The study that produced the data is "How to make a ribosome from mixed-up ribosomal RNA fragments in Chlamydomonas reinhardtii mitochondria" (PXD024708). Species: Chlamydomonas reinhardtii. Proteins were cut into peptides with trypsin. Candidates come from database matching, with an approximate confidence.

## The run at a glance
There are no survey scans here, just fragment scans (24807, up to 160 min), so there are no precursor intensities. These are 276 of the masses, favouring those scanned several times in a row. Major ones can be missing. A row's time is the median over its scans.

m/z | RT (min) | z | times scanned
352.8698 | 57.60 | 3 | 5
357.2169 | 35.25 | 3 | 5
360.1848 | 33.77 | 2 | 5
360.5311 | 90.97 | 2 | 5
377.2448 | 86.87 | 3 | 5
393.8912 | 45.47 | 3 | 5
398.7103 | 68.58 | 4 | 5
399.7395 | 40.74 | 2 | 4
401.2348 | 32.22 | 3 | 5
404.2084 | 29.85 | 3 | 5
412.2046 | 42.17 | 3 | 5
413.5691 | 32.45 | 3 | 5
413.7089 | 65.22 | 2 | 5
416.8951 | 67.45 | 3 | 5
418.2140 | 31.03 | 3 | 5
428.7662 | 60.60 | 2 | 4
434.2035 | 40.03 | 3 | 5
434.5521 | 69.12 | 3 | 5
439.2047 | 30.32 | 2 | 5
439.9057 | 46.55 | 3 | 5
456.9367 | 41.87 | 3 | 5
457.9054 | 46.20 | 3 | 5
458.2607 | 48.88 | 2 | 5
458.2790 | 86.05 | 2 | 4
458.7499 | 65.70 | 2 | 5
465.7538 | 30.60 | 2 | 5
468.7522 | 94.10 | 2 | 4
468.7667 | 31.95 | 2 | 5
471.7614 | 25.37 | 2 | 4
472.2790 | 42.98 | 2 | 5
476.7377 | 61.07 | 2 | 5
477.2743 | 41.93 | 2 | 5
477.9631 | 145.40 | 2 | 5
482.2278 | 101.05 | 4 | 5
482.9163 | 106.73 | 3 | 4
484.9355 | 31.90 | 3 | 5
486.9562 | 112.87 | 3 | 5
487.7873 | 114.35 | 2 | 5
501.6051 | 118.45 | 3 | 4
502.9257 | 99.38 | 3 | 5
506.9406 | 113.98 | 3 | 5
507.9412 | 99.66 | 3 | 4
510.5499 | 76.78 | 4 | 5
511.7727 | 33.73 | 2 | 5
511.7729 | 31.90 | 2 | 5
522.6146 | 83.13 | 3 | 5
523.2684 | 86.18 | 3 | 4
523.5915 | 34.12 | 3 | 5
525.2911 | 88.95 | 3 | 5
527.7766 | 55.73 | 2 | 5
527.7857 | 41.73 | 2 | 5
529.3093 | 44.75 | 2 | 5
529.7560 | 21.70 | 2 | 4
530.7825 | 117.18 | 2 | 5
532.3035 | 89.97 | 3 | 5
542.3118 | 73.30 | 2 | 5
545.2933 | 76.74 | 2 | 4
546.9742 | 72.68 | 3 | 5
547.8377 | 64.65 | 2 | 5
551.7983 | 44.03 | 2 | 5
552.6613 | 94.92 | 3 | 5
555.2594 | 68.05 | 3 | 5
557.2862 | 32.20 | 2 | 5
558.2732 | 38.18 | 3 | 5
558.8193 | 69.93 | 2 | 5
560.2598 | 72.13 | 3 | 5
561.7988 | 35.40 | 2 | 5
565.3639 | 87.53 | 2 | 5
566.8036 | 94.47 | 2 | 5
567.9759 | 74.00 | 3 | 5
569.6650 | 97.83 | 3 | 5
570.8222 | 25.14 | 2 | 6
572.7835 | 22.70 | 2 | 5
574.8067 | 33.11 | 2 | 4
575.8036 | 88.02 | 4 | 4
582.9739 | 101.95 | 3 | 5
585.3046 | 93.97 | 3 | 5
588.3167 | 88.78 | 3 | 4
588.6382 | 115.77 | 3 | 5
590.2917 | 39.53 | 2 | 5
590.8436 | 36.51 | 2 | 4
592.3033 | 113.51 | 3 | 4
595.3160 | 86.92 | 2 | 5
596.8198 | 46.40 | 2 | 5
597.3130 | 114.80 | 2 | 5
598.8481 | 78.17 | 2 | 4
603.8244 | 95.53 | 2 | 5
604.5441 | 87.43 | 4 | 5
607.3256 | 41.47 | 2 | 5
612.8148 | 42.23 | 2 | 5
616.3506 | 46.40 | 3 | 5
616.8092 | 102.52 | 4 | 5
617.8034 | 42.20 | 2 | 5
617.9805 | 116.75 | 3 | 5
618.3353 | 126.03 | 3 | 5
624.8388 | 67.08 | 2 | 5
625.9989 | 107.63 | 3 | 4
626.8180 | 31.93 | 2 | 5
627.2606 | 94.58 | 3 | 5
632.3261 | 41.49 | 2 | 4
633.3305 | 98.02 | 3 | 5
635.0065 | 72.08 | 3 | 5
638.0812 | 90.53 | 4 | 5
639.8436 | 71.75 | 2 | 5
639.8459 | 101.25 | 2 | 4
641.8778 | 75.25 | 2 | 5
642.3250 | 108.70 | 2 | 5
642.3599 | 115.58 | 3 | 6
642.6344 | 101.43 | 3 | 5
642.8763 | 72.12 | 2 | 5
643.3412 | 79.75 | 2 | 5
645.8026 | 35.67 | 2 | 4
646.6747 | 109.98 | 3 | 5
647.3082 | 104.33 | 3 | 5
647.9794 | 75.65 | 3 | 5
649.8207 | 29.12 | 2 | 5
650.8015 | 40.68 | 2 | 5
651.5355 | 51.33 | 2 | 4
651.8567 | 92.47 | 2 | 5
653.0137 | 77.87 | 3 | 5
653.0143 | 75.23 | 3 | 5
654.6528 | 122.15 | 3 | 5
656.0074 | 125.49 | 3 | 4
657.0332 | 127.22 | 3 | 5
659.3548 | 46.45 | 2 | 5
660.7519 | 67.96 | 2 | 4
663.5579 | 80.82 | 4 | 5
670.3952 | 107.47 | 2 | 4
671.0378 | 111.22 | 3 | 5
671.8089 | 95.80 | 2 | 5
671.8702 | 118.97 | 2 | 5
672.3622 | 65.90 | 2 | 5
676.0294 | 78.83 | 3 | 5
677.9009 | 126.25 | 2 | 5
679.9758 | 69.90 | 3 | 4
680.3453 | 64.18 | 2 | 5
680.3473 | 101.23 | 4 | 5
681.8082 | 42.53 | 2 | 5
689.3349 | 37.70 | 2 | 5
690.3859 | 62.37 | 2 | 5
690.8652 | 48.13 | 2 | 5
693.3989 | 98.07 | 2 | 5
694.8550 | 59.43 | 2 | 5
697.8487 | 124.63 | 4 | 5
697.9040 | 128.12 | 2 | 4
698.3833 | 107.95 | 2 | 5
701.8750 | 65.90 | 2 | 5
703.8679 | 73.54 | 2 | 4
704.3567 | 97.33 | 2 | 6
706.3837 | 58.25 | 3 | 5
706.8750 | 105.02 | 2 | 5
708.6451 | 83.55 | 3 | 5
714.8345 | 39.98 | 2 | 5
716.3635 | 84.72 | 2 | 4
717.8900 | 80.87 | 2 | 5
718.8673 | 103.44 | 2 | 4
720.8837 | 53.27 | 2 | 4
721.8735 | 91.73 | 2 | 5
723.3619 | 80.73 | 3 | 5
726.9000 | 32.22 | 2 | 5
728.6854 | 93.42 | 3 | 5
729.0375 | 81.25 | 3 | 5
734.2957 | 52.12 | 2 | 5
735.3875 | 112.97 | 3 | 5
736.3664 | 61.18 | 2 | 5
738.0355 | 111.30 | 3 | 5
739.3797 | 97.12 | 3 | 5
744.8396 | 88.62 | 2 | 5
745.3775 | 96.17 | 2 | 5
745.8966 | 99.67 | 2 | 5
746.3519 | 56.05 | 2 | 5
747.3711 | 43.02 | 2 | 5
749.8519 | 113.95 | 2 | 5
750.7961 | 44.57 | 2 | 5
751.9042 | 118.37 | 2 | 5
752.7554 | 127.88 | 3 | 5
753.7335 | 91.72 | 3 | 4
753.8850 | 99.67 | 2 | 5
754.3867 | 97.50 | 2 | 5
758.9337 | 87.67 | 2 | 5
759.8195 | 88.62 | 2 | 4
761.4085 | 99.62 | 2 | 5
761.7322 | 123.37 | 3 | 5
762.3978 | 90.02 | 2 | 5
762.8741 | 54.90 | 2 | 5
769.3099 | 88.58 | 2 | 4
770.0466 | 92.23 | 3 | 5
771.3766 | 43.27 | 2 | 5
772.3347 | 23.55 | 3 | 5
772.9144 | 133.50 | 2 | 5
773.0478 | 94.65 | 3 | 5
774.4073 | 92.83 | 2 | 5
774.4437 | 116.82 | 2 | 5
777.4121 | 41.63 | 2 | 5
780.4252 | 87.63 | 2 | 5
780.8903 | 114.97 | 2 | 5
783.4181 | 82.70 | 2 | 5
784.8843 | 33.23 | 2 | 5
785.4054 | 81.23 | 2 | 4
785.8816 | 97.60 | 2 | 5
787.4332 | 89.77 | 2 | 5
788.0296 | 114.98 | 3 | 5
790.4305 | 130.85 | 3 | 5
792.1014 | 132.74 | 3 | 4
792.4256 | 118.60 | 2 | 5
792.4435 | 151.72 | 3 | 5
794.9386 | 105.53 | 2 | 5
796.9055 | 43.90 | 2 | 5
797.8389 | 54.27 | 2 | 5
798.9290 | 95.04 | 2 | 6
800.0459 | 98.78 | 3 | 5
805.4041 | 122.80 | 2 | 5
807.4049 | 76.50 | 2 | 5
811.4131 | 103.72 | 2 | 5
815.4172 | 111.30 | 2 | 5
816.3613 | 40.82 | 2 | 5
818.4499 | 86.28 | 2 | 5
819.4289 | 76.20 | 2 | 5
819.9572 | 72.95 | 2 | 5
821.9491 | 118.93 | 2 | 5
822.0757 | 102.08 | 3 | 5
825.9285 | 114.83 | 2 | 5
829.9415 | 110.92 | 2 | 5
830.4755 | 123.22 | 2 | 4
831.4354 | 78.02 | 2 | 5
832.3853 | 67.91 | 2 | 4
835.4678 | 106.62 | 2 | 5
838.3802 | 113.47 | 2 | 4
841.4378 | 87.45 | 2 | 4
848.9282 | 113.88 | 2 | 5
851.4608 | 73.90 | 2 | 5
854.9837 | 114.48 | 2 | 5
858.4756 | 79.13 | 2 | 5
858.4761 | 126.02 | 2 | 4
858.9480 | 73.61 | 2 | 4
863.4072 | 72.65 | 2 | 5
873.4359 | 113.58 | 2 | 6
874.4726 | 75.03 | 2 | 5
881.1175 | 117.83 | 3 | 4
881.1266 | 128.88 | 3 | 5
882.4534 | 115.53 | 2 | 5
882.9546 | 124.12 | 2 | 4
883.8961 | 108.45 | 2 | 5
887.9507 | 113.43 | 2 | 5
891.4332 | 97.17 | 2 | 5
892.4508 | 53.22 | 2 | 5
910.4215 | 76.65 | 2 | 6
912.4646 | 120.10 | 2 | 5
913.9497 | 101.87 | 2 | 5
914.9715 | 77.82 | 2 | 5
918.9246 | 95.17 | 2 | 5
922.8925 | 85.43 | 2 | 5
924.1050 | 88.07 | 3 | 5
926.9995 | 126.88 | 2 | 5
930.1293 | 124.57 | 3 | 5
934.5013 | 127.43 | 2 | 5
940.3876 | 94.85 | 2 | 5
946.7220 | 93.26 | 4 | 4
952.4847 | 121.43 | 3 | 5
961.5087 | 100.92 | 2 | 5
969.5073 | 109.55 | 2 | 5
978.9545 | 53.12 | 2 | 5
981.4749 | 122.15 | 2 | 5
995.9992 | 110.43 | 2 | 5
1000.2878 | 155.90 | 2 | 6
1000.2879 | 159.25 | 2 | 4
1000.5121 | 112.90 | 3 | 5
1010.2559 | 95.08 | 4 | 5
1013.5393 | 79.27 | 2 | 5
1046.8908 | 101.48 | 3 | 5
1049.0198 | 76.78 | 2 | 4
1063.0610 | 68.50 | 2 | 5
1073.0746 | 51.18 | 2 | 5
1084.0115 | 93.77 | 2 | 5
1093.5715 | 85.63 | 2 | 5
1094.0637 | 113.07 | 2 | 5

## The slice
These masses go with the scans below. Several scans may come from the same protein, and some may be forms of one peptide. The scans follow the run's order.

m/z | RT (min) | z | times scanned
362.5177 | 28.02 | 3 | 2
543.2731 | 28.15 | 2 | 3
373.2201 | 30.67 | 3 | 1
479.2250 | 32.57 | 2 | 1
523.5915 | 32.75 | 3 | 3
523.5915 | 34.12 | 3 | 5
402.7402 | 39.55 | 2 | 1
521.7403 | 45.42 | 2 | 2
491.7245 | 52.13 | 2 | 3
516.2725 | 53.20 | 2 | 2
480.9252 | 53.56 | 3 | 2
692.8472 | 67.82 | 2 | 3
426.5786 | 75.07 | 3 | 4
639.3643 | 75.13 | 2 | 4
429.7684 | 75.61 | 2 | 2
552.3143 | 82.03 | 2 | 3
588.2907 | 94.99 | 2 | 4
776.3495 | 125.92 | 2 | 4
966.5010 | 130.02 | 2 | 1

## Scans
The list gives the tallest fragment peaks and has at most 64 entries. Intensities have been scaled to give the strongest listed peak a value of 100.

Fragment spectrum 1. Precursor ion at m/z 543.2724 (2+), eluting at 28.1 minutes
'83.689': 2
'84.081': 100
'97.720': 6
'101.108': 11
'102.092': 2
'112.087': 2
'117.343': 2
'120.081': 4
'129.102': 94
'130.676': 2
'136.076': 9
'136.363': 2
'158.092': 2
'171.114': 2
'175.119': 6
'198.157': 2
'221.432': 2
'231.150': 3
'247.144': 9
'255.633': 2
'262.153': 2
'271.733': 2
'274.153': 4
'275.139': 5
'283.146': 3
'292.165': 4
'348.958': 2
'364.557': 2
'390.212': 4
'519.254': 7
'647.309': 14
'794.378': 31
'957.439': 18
Assigned peaks:
175.119 → y1
262.153 → y2
390.212 → y3
519.254 → y4
647.309 → y5
794.378 → y6
957.439 → y7
292.165 → b2
158.092 → y1-NH3
274.153 → b2-H2O
275.139 → b2-NH3
101.108 → a1
84.081 → immonium K-NH3
112.087 → immonium R-NH3
120.081 → immonium F
136.076 → immonium Y
Possible sequences: {"KYFQEQSR": "very strong, 99%"}
From: Large ribosomal subunit protein uL30m (CHLRE_05g234659v5, A0A2K3DSP9)

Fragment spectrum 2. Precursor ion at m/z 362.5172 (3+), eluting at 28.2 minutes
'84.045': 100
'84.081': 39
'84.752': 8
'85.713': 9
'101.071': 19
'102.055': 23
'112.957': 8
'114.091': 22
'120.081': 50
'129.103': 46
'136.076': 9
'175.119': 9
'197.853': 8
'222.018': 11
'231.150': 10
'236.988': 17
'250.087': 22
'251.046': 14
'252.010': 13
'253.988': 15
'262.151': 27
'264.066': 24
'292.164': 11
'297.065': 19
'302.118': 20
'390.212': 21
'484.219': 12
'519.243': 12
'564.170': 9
The same neutral mass as scan 1, in a different charge state and at about the same time. The peaks in common include scan 1's b2, y1, y2, y3 and y4.
Assigned peaks:
175.119 → y1
262.151 → y2
390.212 → y3
519.243 → y4
292.164 → b2
84.045 → immonium E-H2O
84.081 → immonium K-NH3
101.071 → immonium Q
102.055 → immonium E
120.081 → immonium F
136.076 → immonium Y
Possible sequences: {"KYFQEQSR": "very strong, 99%"}
From: Large ribosomal subunit protein uL30m (CHLRE_05g234659v5, A0A2K3DSP9)

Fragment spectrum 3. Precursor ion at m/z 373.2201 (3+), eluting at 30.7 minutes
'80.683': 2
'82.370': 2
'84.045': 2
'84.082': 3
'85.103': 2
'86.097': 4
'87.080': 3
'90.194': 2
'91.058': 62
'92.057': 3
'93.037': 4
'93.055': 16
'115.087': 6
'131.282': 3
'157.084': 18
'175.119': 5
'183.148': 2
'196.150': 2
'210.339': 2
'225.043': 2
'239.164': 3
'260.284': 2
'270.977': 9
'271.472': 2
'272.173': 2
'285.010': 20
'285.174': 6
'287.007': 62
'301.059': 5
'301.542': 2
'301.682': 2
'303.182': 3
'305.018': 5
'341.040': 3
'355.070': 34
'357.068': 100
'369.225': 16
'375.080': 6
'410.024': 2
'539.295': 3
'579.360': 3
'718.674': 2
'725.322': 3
Assigned peaks:
175.119 → y1
272.173 → y2
369.225 → y3
579.360 → y5
539.295 → b5
84.045 → immonium Q-NH3
84.082 → immonium K-NH3
86.097 → immonium L/I
Possible sequences: {"ANKQPPLPPR": "weak, 45%", "anything else": "weak, 55%"}
From: Large ribosomal subunit protein uL30m (CHLRE_05g234659v5, A0A2K3DSP9), if the peptide is right

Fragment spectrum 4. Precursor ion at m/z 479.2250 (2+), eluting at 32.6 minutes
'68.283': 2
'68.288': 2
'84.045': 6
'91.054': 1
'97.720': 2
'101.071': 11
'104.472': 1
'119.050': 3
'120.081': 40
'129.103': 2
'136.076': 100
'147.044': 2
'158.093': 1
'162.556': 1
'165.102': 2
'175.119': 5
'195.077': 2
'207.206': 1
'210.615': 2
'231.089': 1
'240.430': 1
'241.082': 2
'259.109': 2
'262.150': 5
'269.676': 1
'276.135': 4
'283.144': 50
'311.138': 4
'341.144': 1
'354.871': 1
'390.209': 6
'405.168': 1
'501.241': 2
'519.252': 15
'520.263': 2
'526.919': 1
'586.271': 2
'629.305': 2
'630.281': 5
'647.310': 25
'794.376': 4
Against scan 2, this peptide measures about 128.09 Da lighter. Shared peaks include that scan's y1, y2, y3 and y4.
Assigned peaks:
175.119 → y1
262.150 → y2
390.209 → y3
519.252 → y4
647.310 → y5
794.376 → y6
311.138 → b2
158.093 → y1-NH3
501.241 → y4-H2O
629.305 → y5-H2O
630.281 → y5-NH3
283.144 → a2
276.135 → int(FQ)
84.045 → immonium E-H2O
101.071 → immonium Q
120.081 → immonium F
136.076 → immonium Y
Possible sequences: {"YFQEQSR": "very strong, 99%"}
From: Large ribosomal subunit protein uL30m (CHLRE_05g234659v5, A0A2K3DSP9)

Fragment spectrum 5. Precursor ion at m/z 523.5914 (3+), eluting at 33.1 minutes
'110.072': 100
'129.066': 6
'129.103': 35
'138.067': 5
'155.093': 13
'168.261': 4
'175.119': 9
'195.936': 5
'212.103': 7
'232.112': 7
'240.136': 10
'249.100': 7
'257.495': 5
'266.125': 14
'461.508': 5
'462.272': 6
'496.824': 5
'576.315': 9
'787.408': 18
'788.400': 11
Assigned peaks:
175.119 → y1
462.272 → y4
576.315 → y5
787.408 → y7
266.125 → b2
249.100 → b2-NH3
212.103 → int(PN)
110.072 → immonium H
Possible sequences: {"HQC[+57.0215]VEKPNNSSIR": "strong, 90%"}
From: Large ribosomal subunit protein uL30m (CHLRE_05g234659v5, A0A2K3DSP9)

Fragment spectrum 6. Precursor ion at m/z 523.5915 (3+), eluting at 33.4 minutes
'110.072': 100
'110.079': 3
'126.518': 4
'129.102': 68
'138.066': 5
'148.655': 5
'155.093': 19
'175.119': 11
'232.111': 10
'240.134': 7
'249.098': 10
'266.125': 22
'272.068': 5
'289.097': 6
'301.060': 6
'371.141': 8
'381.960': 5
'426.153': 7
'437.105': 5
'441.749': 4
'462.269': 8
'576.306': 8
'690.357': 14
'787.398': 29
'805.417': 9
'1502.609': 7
Same precursor as scan 5 and at about the same time. Shared peaks include scan 5's b2, y1, y4, y5 and y7.
Assigned peaks:
175.119 → y1
462.269 → y4
576.306 → y5
690.357 → y6
787.398 → y7
266.125 → b2
426.153 → b3
249.098 → b2-NH3
289.097 → int(QC[+57.0215])
110.072 → immonium H
Possible sequences: {"HQC[+57.0215]VEKPNNSSIR": "very strong, 99%"}
From: Large ribosomal subunit protein uL30m (CHLRE_05g234659v5, A0A2K3DSP9)

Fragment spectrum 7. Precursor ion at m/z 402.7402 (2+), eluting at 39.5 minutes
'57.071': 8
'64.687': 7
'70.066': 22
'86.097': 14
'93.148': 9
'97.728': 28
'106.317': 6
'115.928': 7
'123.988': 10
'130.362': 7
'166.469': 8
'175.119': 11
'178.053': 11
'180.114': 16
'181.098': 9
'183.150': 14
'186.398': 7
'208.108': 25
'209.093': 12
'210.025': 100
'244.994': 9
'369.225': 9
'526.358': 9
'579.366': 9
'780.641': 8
Assigned peaks:
175.119 → y1
369.225 → y3
579.366 → y5
208.108 → b2-H2O
209.093 → b2-NH3
70.066 → immonium P
86.097 → immonium L/I
Possible sequences: {"QPPLPPR": "weak, 45%", "anything else": "weak, 55%"}
From: Large ribosomal subunit protein uL30m (CHLRE_05g234659v5, A0A2K3DSP9), if the peptide is right

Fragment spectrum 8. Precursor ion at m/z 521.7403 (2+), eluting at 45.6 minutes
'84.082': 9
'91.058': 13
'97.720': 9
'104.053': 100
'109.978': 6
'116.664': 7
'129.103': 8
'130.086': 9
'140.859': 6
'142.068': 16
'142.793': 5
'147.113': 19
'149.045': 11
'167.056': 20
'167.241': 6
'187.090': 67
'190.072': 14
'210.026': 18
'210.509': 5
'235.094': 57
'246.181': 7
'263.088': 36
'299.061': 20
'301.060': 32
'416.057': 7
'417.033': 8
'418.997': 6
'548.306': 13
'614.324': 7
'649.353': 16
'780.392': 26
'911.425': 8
Assigned peaks:
147.113 → y1
246.181 → y2
548.306 → y6
649.353 → y7
780.392 → y8
911.425 → y9
263.088 → b2
129.103 → y1-H2O
130.086 → y1-NH3
235.094 → a2
84.082 → immonium K-NH3
104.053 → immonium M
Possible sequences: {"MMMTSGSAVK": "very strong, 99%"}
From: ADP,ATP carrier protein (ABT, P27080)

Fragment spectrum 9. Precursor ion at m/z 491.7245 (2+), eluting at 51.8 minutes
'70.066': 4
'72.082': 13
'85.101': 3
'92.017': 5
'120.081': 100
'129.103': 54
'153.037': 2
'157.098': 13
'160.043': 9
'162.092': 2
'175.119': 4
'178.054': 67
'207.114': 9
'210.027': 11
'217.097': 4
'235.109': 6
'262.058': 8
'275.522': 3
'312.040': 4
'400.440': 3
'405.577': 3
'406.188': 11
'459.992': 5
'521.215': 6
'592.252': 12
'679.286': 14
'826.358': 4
Assigned peaks:
175.119 → y1
406.188 → y3
521.215 → y4
592.252 → y5
679.286 → y6
826.358 → y7
157.098 → b2
129.103 → a2
207.114 → int(FS-CO)
217.097 → int(FS-H2O)
235.109 → int(FS)
72.082 → immonium V
120.081 → immonium F
Possible sequences: {"GVFSADAC[+57.0215]R": "very strong, 99%"}
From: Large ribosomal subunit protein uL30m (CHLRE_05g234659v5, A0A2K3DSP9)

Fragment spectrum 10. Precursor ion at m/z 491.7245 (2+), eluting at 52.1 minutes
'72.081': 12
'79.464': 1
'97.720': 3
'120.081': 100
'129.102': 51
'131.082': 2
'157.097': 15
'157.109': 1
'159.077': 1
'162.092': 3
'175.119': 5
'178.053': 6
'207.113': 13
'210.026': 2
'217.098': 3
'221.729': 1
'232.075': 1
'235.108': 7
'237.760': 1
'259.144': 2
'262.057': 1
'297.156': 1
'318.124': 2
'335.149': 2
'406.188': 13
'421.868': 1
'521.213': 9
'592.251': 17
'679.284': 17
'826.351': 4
The same precursor as scan 9 and at about the same time. Recurring here: scan 9's b2, y1, y3, y4, y5, y6 and y7.
Assigned peaks:
175.119 → y1
335.149 → y2
406.188 → y3
521.213 → y4
592.251 → y5
679.284 → y6
826.351 → y7
157.097 → b2
157.109 → y1-H2O
318.124 → y2-NH3
129.102 → a2
131.082 → int(SA-CO)
159.077 → int(SA)
207.113 → int(FS-CO)
217.098 → int(FS-H2O)
232.075 → int(AC[+57.0215])
235.108 → int(FS)
72.081 → immonium V
120.081 → immonium F
Possible sequences: {"GVFSADAC[+57.0215]R": "very strong, 99%"}
From: Large ribosomal subunit protein uL30m (CHLRE_05g234659v5, A0A2K3DSP9)

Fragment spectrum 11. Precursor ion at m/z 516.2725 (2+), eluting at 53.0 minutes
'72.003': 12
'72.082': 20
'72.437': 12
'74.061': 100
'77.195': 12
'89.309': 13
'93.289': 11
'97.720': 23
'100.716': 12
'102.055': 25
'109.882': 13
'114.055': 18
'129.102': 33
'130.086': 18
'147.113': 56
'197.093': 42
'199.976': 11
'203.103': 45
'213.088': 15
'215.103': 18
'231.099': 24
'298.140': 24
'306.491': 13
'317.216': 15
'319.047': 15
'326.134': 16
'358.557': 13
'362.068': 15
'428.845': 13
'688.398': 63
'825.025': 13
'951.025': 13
Assigned peaks:
147.113 → y1
317.216 → y3
688.398 → y7
114.055 → b1
215.103 → b2
129.102 → y1-H2O
130.086 → y1-NH3
197.093 → b2-H2O
326.134 → b3-H2O
72.082 → immonium V
74.061 → immonium T
102.055 → immonium E
Possible sequences: {"[+42.0106]-ATEGSVQAVK": "very strong, 99%"}
From: Large ribosomal subunit protein uL30m (CHLRE_05g234659v5, A0A2K3DSP9)

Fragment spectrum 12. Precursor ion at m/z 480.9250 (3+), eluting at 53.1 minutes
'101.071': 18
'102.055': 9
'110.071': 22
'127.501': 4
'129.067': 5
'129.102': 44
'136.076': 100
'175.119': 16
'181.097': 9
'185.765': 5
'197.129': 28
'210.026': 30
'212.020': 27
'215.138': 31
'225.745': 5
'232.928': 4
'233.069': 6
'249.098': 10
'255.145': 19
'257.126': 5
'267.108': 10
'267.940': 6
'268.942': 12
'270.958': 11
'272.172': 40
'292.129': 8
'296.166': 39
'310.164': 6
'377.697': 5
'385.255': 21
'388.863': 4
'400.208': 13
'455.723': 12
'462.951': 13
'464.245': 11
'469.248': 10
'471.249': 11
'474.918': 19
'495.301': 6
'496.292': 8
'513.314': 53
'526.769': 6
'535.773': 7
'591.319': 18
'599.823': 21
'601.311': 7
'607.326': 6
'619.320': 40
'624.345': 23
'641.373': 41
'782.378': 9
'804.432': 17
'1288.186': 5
Assigned peaks:
175.119 → y1
272.172 → y2
385.255 → y3
513.314 → y4
641.373 → y5
804.432 → y6
471.249 → y7²⁺
535.773 → y8²⁺
599.823 → y9²⁺
255.145 → y2-NH3
495.301 → y4-H2O
496.292 → y4-NH3
624.345 → y5-NH3
526.769 → y8-H2O²⁺
619.320 → b5-H2O
310.164 → b5-H2O²⁺
782.378 → b6-H2O
455.723 → b7-H2O²⁺
102.055 → a1
215.138 → a2
474.918 → precursor-H2O³⁺
249.098 → int(EH-H2O)
257.126 → int(QQ)
267.108 → int(EH)
292.129 → int(YQ)
101.071 → immonium Q
110.071 → immonium H
136.076 → immonium Y
Possible sequences: {"ELKEHYQQLPR": "very strong, 99%"}
From: Large ribosomal subunit protein uL30m (CHLRE_05g234659v5, A0A2K3DSP9)

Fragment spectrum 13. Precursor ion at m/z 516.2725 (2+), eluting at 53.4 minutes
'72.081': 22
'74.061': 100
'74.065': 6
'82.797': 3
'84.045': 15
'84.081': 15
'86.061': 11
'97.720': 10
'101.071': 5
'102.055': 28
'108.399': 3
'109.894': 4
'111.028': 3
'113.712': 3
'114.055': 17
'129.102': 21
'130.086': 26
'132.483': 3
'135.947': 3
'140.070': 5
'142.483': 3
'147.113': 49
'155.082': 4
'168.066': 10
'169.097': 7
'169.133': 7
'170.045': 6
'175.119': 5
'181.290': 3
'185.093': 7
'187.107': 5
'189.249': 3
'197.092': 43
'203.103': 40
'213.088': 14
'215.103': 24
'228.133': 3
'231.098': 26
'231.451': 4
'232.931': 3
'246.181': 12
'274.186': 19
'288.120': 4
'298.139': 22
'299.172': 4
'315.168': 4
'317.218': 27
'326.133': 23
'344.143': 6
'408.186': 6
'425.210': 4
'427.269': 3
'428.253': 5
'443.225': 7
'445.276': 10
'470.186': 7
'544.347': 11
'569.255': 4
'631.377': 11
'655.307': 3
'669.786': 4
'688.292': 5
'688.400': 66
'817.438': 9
The same precursor as scan 11 and at about the same time. Recurring here: scan 11's b1, b2, y1, y3 and y7.
Assigned peaks:
147.113 → y1
246.181 → y2
317.218 → y3
445.276 → y4
544.347 → y5
631.377 → y6
688.400 → y7
817.438 → y8
114.055 → b1
215.103 → b2
344.143 → b3
129.102 → y1-H2O
130.086 → y1-NH3
427.269 → y4-H2O
428.253 → y4-NH3
197.092 → b2-H2O
326.133 → b3-H2O
470.186 → b5-H2O
569.255 → b6-H2O
86.061 → a1
187.107 → a2
203.103 → int(TE-CO)
213.088 → int(TE-H2O)
228.133 → int(VQ)
231.098 → int(TE)
288.120 → int(TEG)
299.172 → int(VQA)
315.168 → int(SVQ)
72.081 → immonium V
74.061 → immonium T
84.045 → immonium E-H2O
84.081 → immonium K-NH3
101.071 → immonium Q
102.055 → immonium E
Possible sequences: {"[+42.0106]-ATEGSVQAVK": "very strong, 99%"}
From: Large ribosomal subunit protein uL30m (CHLRE_05g234659v5, A0A2K3DSP9)

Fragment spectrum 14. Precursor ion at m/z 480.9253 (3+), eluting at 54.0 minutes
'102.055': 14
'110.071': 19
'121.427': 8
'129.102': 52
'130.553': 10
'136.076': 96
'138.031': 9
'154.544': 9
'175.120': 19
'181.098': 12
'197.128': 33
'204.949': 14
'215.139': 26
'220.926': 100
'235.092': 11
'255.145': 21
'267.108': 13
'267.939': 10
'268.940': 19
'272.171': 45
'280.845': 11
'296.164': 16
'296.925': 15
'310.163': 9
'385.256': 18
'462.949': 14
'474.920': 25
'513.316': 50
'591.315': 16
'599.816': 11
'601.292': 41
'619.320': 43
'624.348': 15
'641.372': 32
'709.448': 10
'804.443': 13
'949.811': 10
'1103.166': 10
The same precursor as scan 12. The peaks in common include that scan's y1, y2, y3, y4, y5, y6 and y9²⁺.
Assigned peaks:
175.120 → y1
272.171 → y2
385.256 → y3
513.316 → y4
641.372 → y5
804.443 → y6
599.816 → y9²⁺
255.145 → y2-NH3
624.348 → y5-NH3
591.315 → y9-NH3²⁺
619.320 → b5-H2O
310.163 → b5-H2O²⁺
102.055 → a1
215.139 → a2
474.920 → precursor-H2O³⁺
267.108 → int(EH)
110.071 → immonium H
136.076 → immonium Y
Possible sequences: {"ELKEHYQQLPR": "very strong, 99%"}
From: Large ribosomal subunit protein uL30m (CHLRE_05g234659v5, A0A2K3DSP9)

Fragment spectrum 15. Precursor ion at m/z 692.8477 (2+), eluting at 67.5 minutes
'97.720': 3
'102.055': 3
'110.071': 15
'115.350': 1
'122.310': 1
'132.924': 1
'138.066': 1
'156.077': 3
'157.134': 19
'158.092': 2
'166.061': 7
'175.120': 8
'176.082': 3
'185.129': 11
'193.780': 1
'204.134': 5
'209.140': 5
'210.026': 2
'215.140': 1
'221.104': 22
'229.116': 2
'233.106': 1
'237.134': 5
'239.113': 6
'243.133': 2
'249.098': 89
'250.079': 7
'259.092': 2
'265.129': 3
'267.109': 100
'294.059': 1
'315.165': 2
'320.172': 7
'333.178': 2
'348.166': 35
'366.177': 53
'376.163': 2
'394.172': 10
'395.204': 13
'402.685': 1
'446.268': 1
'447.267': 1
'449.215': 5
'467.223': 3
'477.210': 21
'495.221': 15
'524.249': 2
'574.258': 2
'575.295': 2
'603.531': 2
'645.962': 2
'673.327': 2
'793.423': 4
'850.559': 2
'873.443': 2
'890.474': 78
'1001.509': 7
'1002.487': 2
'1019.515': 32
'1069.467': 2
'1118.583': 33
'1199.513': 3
Assigned peaks:
175.120 → y1
395.204 → y3
524.249 → y4
793.423 → y7
890.474 → y8
1019.515 → y9
1118.583 → y10
267.109 → b2
366.177 → b3
495.221 → b4
158.092 → y1-NH3
320.172 → y2-H2O
873.443 → y8-NH3
1001.509 → y9-H2O
1002.487 → y9-NH3
249.098 → b2-H2O
348.166 → b3-H2O
477.210 → b4-H2O
574.258 → b5-H2O
673.327 → b6-H2O
102.055 → a1
239.113 → a2
467.223 → a4
209.140 → int(HV-CO)
215.140 → int(LE-CO)
229.116 → int(VE)
237.134 → int(HV)
243.133 → int(LE)
110.071 → immonium H
Possible sequences: {"EHVEPVGLEGYR": "very strong, 99%"}
From: Large ribosomal subunit protein uL30m (CHLRE_05g234659v5, A0A2K3DSP9)

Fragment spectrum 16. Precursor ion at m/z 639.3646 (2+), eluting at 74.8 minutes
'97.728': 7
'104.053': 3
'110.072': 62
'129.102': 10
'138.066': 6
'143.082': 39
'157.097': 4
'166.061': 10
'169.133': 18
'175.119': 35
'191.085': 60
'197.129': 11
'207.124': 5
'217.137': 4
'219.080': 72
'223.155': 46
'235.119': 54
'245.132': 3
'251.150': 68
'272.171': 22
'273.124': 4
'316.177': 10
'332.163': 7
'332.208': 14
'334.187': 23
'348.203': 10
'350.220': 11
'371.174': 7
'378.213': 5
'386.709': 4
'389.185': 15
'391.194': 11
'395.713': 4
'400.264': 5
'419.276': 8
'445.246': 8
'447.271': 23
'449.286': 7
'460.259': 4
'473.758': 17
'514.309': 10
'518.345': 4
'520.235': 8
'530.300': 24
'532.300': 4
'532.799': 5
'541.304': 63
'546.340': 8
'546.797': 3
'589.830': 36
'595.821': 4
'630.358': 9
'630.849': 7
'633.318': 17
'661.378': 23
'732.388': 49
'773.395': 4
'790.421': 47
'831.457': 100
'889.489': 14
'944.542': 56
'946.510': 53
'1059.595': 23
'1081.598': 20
Assigned peaks:
175.119 → y1
391.194 → y3
520.235 → y4
633.318 → y5
732.388 → y6
831.457 → y7
944.542 → y8
1081.598 → y9
541.304 → y9²⁺
589.830 → y10²⁺
197.129 → b2
334.187 → b3
447.271 → b4
546.340 → b5
532.300 → y9-H2O²⁺
316.177 → b3-H2O
169.133 → a2
419.276 → a4
518.345 → a5
630.358 → precursor-H2O²⁺
630.849 → precursor-NH3²⁺
207.124 → int(PH-CO)
223.155 → int(HL-CO)
235.119 → int(PH)
251.150 → int(HL)
348.203 → int(PHL)
350.220 → int(HLV)
449.286 → int(HLVV)
110.072 → immonium H
532.799 → y9-H2O²⁺ isotope
Possible sequences: {"VPHLVVIETDR": "very strong, 99%"}
From: Large ribosomal subunit protein uL30m (CHLRE_05g234659v5, A0A2K3DSP9)
Looks chimeric with: SMLGVEFNKPR, charge 2, m/z 639.34; its peaks: b2 219.080, y2 272.171, b3 332.163, b4 389.185, y3 400.264, y4 514.309, y5 661.378, y6 790.421, y7 889.489, y8 946.510, y9 1059.595

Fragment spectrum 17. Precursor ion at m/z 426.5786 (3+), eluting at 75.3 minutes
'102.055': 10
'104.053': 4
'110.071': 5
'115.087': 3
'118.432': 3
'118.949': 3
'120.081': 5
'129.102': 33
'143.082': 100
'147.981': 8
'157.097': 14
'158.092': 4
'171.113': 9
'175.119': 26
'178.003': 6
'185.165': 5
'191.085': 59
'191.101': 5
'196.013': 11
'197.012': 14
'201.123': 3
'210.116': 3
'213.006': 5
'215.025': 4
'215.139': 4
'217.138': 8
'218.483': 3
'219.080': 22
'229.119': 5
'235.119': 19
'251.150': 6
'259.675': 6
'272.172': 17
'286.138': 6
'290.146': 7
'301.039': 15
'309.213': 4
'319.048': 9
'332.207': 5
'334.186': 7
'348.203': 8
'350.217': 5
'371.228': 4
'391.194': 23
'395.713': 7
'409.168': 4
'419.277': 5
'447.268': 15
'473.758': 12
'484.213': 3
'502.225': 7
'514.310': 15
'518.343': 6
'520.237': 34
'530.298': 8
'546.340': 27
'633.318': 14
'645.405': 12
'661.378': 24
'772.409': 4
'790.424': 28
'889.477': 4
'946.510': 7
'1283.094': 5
Same neutral mass as scan 16, in a different charge state. Recurring here: that scan's b3, b4, b5, y1, y3, y4 and y5.
Assigned peaks:
175.119 → y1
290.146 → y2
391.194 → y3
520.237 → y4
633.318 → y5
334.186 → b3
447.268 → b4
546.340 → b5
645.405 → b6
158.092 → y1-NH3
502.225 → y4-H2O
419.277 → a4
518.343 → a5
348.203 → int(PHL)
350.217 → int(HLV)
102.055 → immonium E
110.071 → immonium H
Possible sequences: {"VPHLVVIETDR": "very strong, 99%"}
From: Large ribosomal subunit protein uL30m (CHLRE_05g234659v5, A0A2K3DSP9)
Looks chimeric with: SMLGVEFNKPR, charge 3, m/z 426.56; its peaks: b2 219.080, y2 272.172, y4 514.310, y5 661.378, y6 790.424, y8 946.510

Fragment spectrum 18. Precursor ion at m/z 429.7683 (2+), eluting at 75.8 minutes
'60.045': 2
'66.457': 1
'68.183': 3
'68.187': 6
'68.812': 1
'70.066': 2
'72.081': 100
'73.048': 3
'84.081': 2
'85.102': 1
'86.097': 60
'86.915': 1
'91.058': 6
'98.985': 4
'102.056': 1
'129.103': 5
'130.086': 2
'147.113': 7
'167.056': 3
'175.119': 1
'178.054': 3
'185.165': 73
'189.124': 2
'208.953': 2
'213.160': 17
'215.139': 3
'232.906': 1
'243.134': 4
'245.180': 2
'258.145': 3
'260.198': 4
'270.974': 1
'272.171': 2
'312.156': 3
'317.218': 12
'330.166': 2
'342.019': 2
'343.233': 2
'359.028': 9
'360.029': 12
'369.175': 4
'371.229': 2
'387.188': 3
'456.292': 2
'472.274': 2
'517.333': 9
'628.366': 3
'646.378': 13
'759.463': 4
Assigned peaks:
147.113 → y1
260.198 → y2
317.218 → y3
517.333 → y5
646.378 → y6
759.463 → y7
213.160 → b2
129.103 → y1-H2O
130.086 → y1-NH3
628.366 → y6-H2O
371.229 → y7-H2O²⁺
185.165 → a2
215.139 → int(LE-CO)
243.134 → int(LE)
258.145 → int(SLG)
312.156 → int(LES-H2O)
330.166 → int(LES)
387.188 → int(ESLG)
60.045 → immonium S
72.081 → immonium V
84.081 → immonium K-NH3
86.097 → immonium L/I
102.056 → immonium E
Possible sequences: {"VLESLGLK": "very strong, 99%"}
From: Large ribosomal subunit protein uL30m (CHLRE_05g234659v5, A0A2K3DSP9)

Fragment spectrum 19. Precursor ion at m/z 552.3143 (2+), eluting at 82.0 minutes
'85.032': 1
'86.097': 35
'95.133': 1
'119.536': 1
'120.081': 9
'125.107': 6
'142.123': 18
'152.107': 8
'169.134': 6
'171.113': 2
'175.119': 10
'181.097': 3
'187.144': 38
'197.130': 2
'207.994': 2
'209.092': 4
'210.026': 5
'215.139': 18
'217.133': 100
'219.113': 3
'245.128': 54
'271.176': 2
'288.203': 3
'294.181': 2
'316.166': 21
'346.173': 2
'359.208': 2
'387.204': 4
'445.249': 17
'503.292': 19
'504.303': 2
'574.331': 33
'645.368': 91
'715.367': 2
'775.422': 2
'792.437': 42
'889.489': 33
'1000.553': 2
Assigned peaks:
175.119 → y1
288.203 → y2
503.292 → y4
574.331 → y5
645.368 → y6
792.437 → y7
889.489 → y8
445.249 → y8²⁺
215.139 → b2
271.176 → y2-NH3
197.130 → b2-H2O
294.181 → b3-H2O
187.144 → a2
217.133 → int(PF-CO)
219.113 → int(FA)
245.128 → int(PF)
316.166 → int(PFA)
346.173 → int(TPF)
387.204 → int(PFAA)
86.097 → immonium L/I
120.081 → immonium F
Possible sequences: {"LTPFAASQLR": "very strong, 99%"}
From: Large ribosomal subunit protein uL30m (CHLRE_05g234659v5, A0A2K3DSP9)

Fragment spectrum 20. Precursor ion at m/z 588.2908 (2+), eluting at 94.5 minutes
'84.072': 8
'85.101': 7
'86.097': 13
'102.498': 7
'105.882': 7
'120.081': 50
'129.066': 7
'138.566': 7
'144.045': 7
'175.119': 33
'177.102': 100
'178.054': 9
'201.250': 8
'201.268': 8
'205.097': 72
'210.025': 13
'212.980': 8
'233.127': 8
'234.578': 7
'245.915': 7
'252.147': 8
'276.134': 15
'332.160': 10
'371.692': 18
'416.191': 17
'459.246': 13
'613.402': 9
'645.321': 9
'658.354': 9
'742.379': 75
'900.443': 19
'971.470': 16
Assigned peaks:
175.119 → y1
459.246 → y3
645.321 → y4
742.379 → y5
371.692 → y5²⁺
900.443 → y7
205.097 → b2
276.134 → b3
416.191 → b5-H2O
177.102 → a2
129.066 → int(AG)
120.081 → immonium F
Possible sequences: {"GFAGTPWFHR": "very strong, 99%"}
From: Large ribosomal subunit protein uL30m (CHLRE_05g234659v5, A0A2K3DSP9)

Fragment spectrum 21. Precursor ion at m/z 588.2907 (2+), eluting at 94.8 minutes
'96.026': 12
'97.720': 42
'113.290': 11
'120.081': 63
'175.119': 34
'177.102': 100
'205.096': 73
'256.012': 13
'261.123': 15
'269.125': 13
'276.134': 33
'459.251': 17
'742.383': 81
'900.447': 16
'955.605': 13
Same precursor as scan 20 and at about the same time. Shared peaks include scan 20's b2, b3, y1, y3, y5 and y7.
Assigned peaks:
175.119 → y1
459.251 → y3
742.383 → y5
900.447 → y7
205.096 → b2
276.134 → b3
177.102 → a2
120.081 → immonium F
Possible sequences: {"GFAGTPWFHR": "very strong, 99%"}
From: Large ribosomal subunit protein uL30m (CHLRE_05g234659v5, A0A2K3DSP9)

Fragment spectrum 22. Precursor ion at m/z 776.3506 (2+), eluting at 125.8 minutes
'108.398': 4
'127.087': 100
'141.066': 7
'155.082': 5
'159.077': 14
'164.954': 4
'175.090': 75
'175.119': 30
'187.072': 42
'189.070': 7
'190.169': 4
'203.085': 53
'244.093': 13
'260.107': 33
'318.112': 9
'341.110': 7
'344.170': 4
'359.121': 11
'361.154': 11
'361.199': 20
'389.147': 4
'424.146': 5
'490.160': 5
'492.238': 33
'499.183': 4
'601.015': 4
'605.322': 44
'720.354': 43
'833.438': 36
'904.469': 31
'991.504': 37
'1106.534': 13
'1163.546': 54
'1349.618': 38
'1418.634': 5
Assigned peaks:
175.119 → y1
361.199 → y2
492.238 → y3
605.322 → y4
720.354 → y5
833.438 → y6
904.469 → y7
991.504 → y8
1106.534 → y9
1163.546 → y10
1349.618 → y12
203.085 → b2
260.107 → b3
389.147 → b4
344.170 → y2-NH3
175.090 → a2
361.154 → a4
141.066 → int(SA-H2O)
159.077 → int(SA)
187.072 → int(GE)
189.070 → int(MG)
244.093 → int(GEG)
318.112 → int(MGE)
359.121 → int(GEGD)
Possible sequences: {"AMGEGDSALDIMWR": "very strong, 99%"}
From: 40S ribosomal protein S21 (CHLRE_03g203450v5, A8IXG3)

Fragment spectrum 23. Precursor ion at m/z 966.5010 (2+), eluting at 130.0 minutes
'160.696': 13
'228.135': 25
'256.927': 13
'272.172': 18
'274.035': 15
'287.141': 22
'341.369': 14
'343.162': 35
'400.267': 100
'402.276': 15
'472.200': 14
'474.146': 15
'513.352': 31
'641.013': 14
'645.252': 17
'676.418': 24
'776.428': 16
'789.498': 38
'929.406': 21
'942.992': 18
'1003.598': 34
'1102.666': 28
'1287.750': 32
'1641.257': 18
Assigned peaks:
400.267 → y3
513.352 → y4
676.418 → y5
789.498 → y6
1003.598 → y8
1102.666 → y9
1287.750 → y11
287.141 → b2
645.252 → b5
929.406 → b8
228.135 → int(IN)
343.162 → int(IND)
Possible sequences: {"[+42.0106]-MINDEGQVVDLYIPRK": "very strong, 99%"}
From: 40S ribosomal protein S21 (CHLRE_03g203450v5, A8IXG3)

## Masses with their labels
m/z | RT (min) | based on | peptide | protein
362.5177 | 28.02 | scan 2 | KYFQEQSR | Large ribosomal subunit protein uL30m (A0A2K3DSP9)
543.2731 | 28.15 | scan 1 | KYFQEQSR | Large ribosomal subunit protein uL30m (A0A2K3DSP9)
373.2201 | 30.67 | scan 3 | ANKQPPLPPR (only a guess) | Large ribosomal subunit protein uL30m (A0A2K3DSP9), if the peptide is right
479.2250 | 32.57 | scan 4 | YFQEQSR | Large ribosomal subunit protein uL30m (A0A2K3DSP9)
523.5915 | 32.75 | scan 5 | HQC[+57.0215]VEKPNNSSIR | Large ribosomal subunit protein uL30m (A0A2K3DSP9)
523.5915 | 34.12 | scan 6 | HQC[+57.0215]VEKPNNSSIR | Large ribosomal subunit protein uL30m (A0A2K3DSP9)
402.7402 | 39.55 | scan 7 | QPPLPPR (only a guess) | Large ribosomal subunit protein uL30m (A0A2K3DSP9), if the peptide is right
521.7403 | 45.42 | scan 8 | MMMTSGSAVK | ABT
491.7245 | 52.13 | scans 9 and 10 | GVFSADAC[+57.0215]R | Large ribosomal subunit protein uL30m (A0A2K3DSP9)
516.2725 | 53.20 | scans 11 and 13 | [+42.0106]-ATEGSVQAVK | Large ribosomal subunit protein uL30m (A0A2K3DSP9)
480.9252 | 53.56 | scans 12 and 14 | ELKEHYQQLPR | Large ribosomal subunit protein uL30m (A0A2K3DSP9)
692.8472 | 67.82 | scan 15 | EHVEPVGLEGYR | Large ribosomal subunit protein uL30m (A0A2K3DSP9)
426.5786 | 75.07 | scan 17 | VPHLVVIETDR | Large ribosomal subunit protein uL30m (A0A2K3DSP9)
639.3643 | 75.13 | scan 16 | VPHLVVIETDR | Large ribosomal subunit protein uL30m (A0A2K3DSP9)
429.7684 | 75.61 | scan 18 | VLESLGLK | Large ribosomal subunit protein uL30m (A0A2K3DSP9)
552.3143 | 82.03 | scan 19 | LTPFAASQLR | Large ribosomal subunit protein uL30m (A0A2K3DSP9)
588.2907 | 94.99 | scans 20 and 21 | GFAGTPWFHR | Large ribosomal subunit protein uL30m (A0A2K3DSP9)
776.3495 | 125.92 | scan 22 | AMGEGDSALDIMWR | 40S ribosomal protein S21 (A8IXG3)
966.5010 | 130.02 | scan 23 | [+42.0106]-MINDEGQVVDLYIPRK | 40S ribosomal protein S21 (A8IXG3)

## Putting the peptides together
- Scans 1, 2, 4, 5, 6, 9, 10, 11, 12, 13, 14, 15, 16, 17, 18, 19, 20 and 21: 11 peptides of Large ribosomal subunit protein uL30m (CHLRE_05g234659v5, A0A2K3DSP9). These scans cover residues 2-11, 20-29, 31-38, 41-53, 59-69, 75-85, 137-158, 169-176 and 187-195 of its 214 residues. Scans 3 and 7 may belong here too.
- Scans 22 and 23: 2 peptides of 40S ribosomal protein S21 (CHLRE_03g203450v5, A8IXG3). These scans cover residues 1-16 and 60-73 of its 82 residues.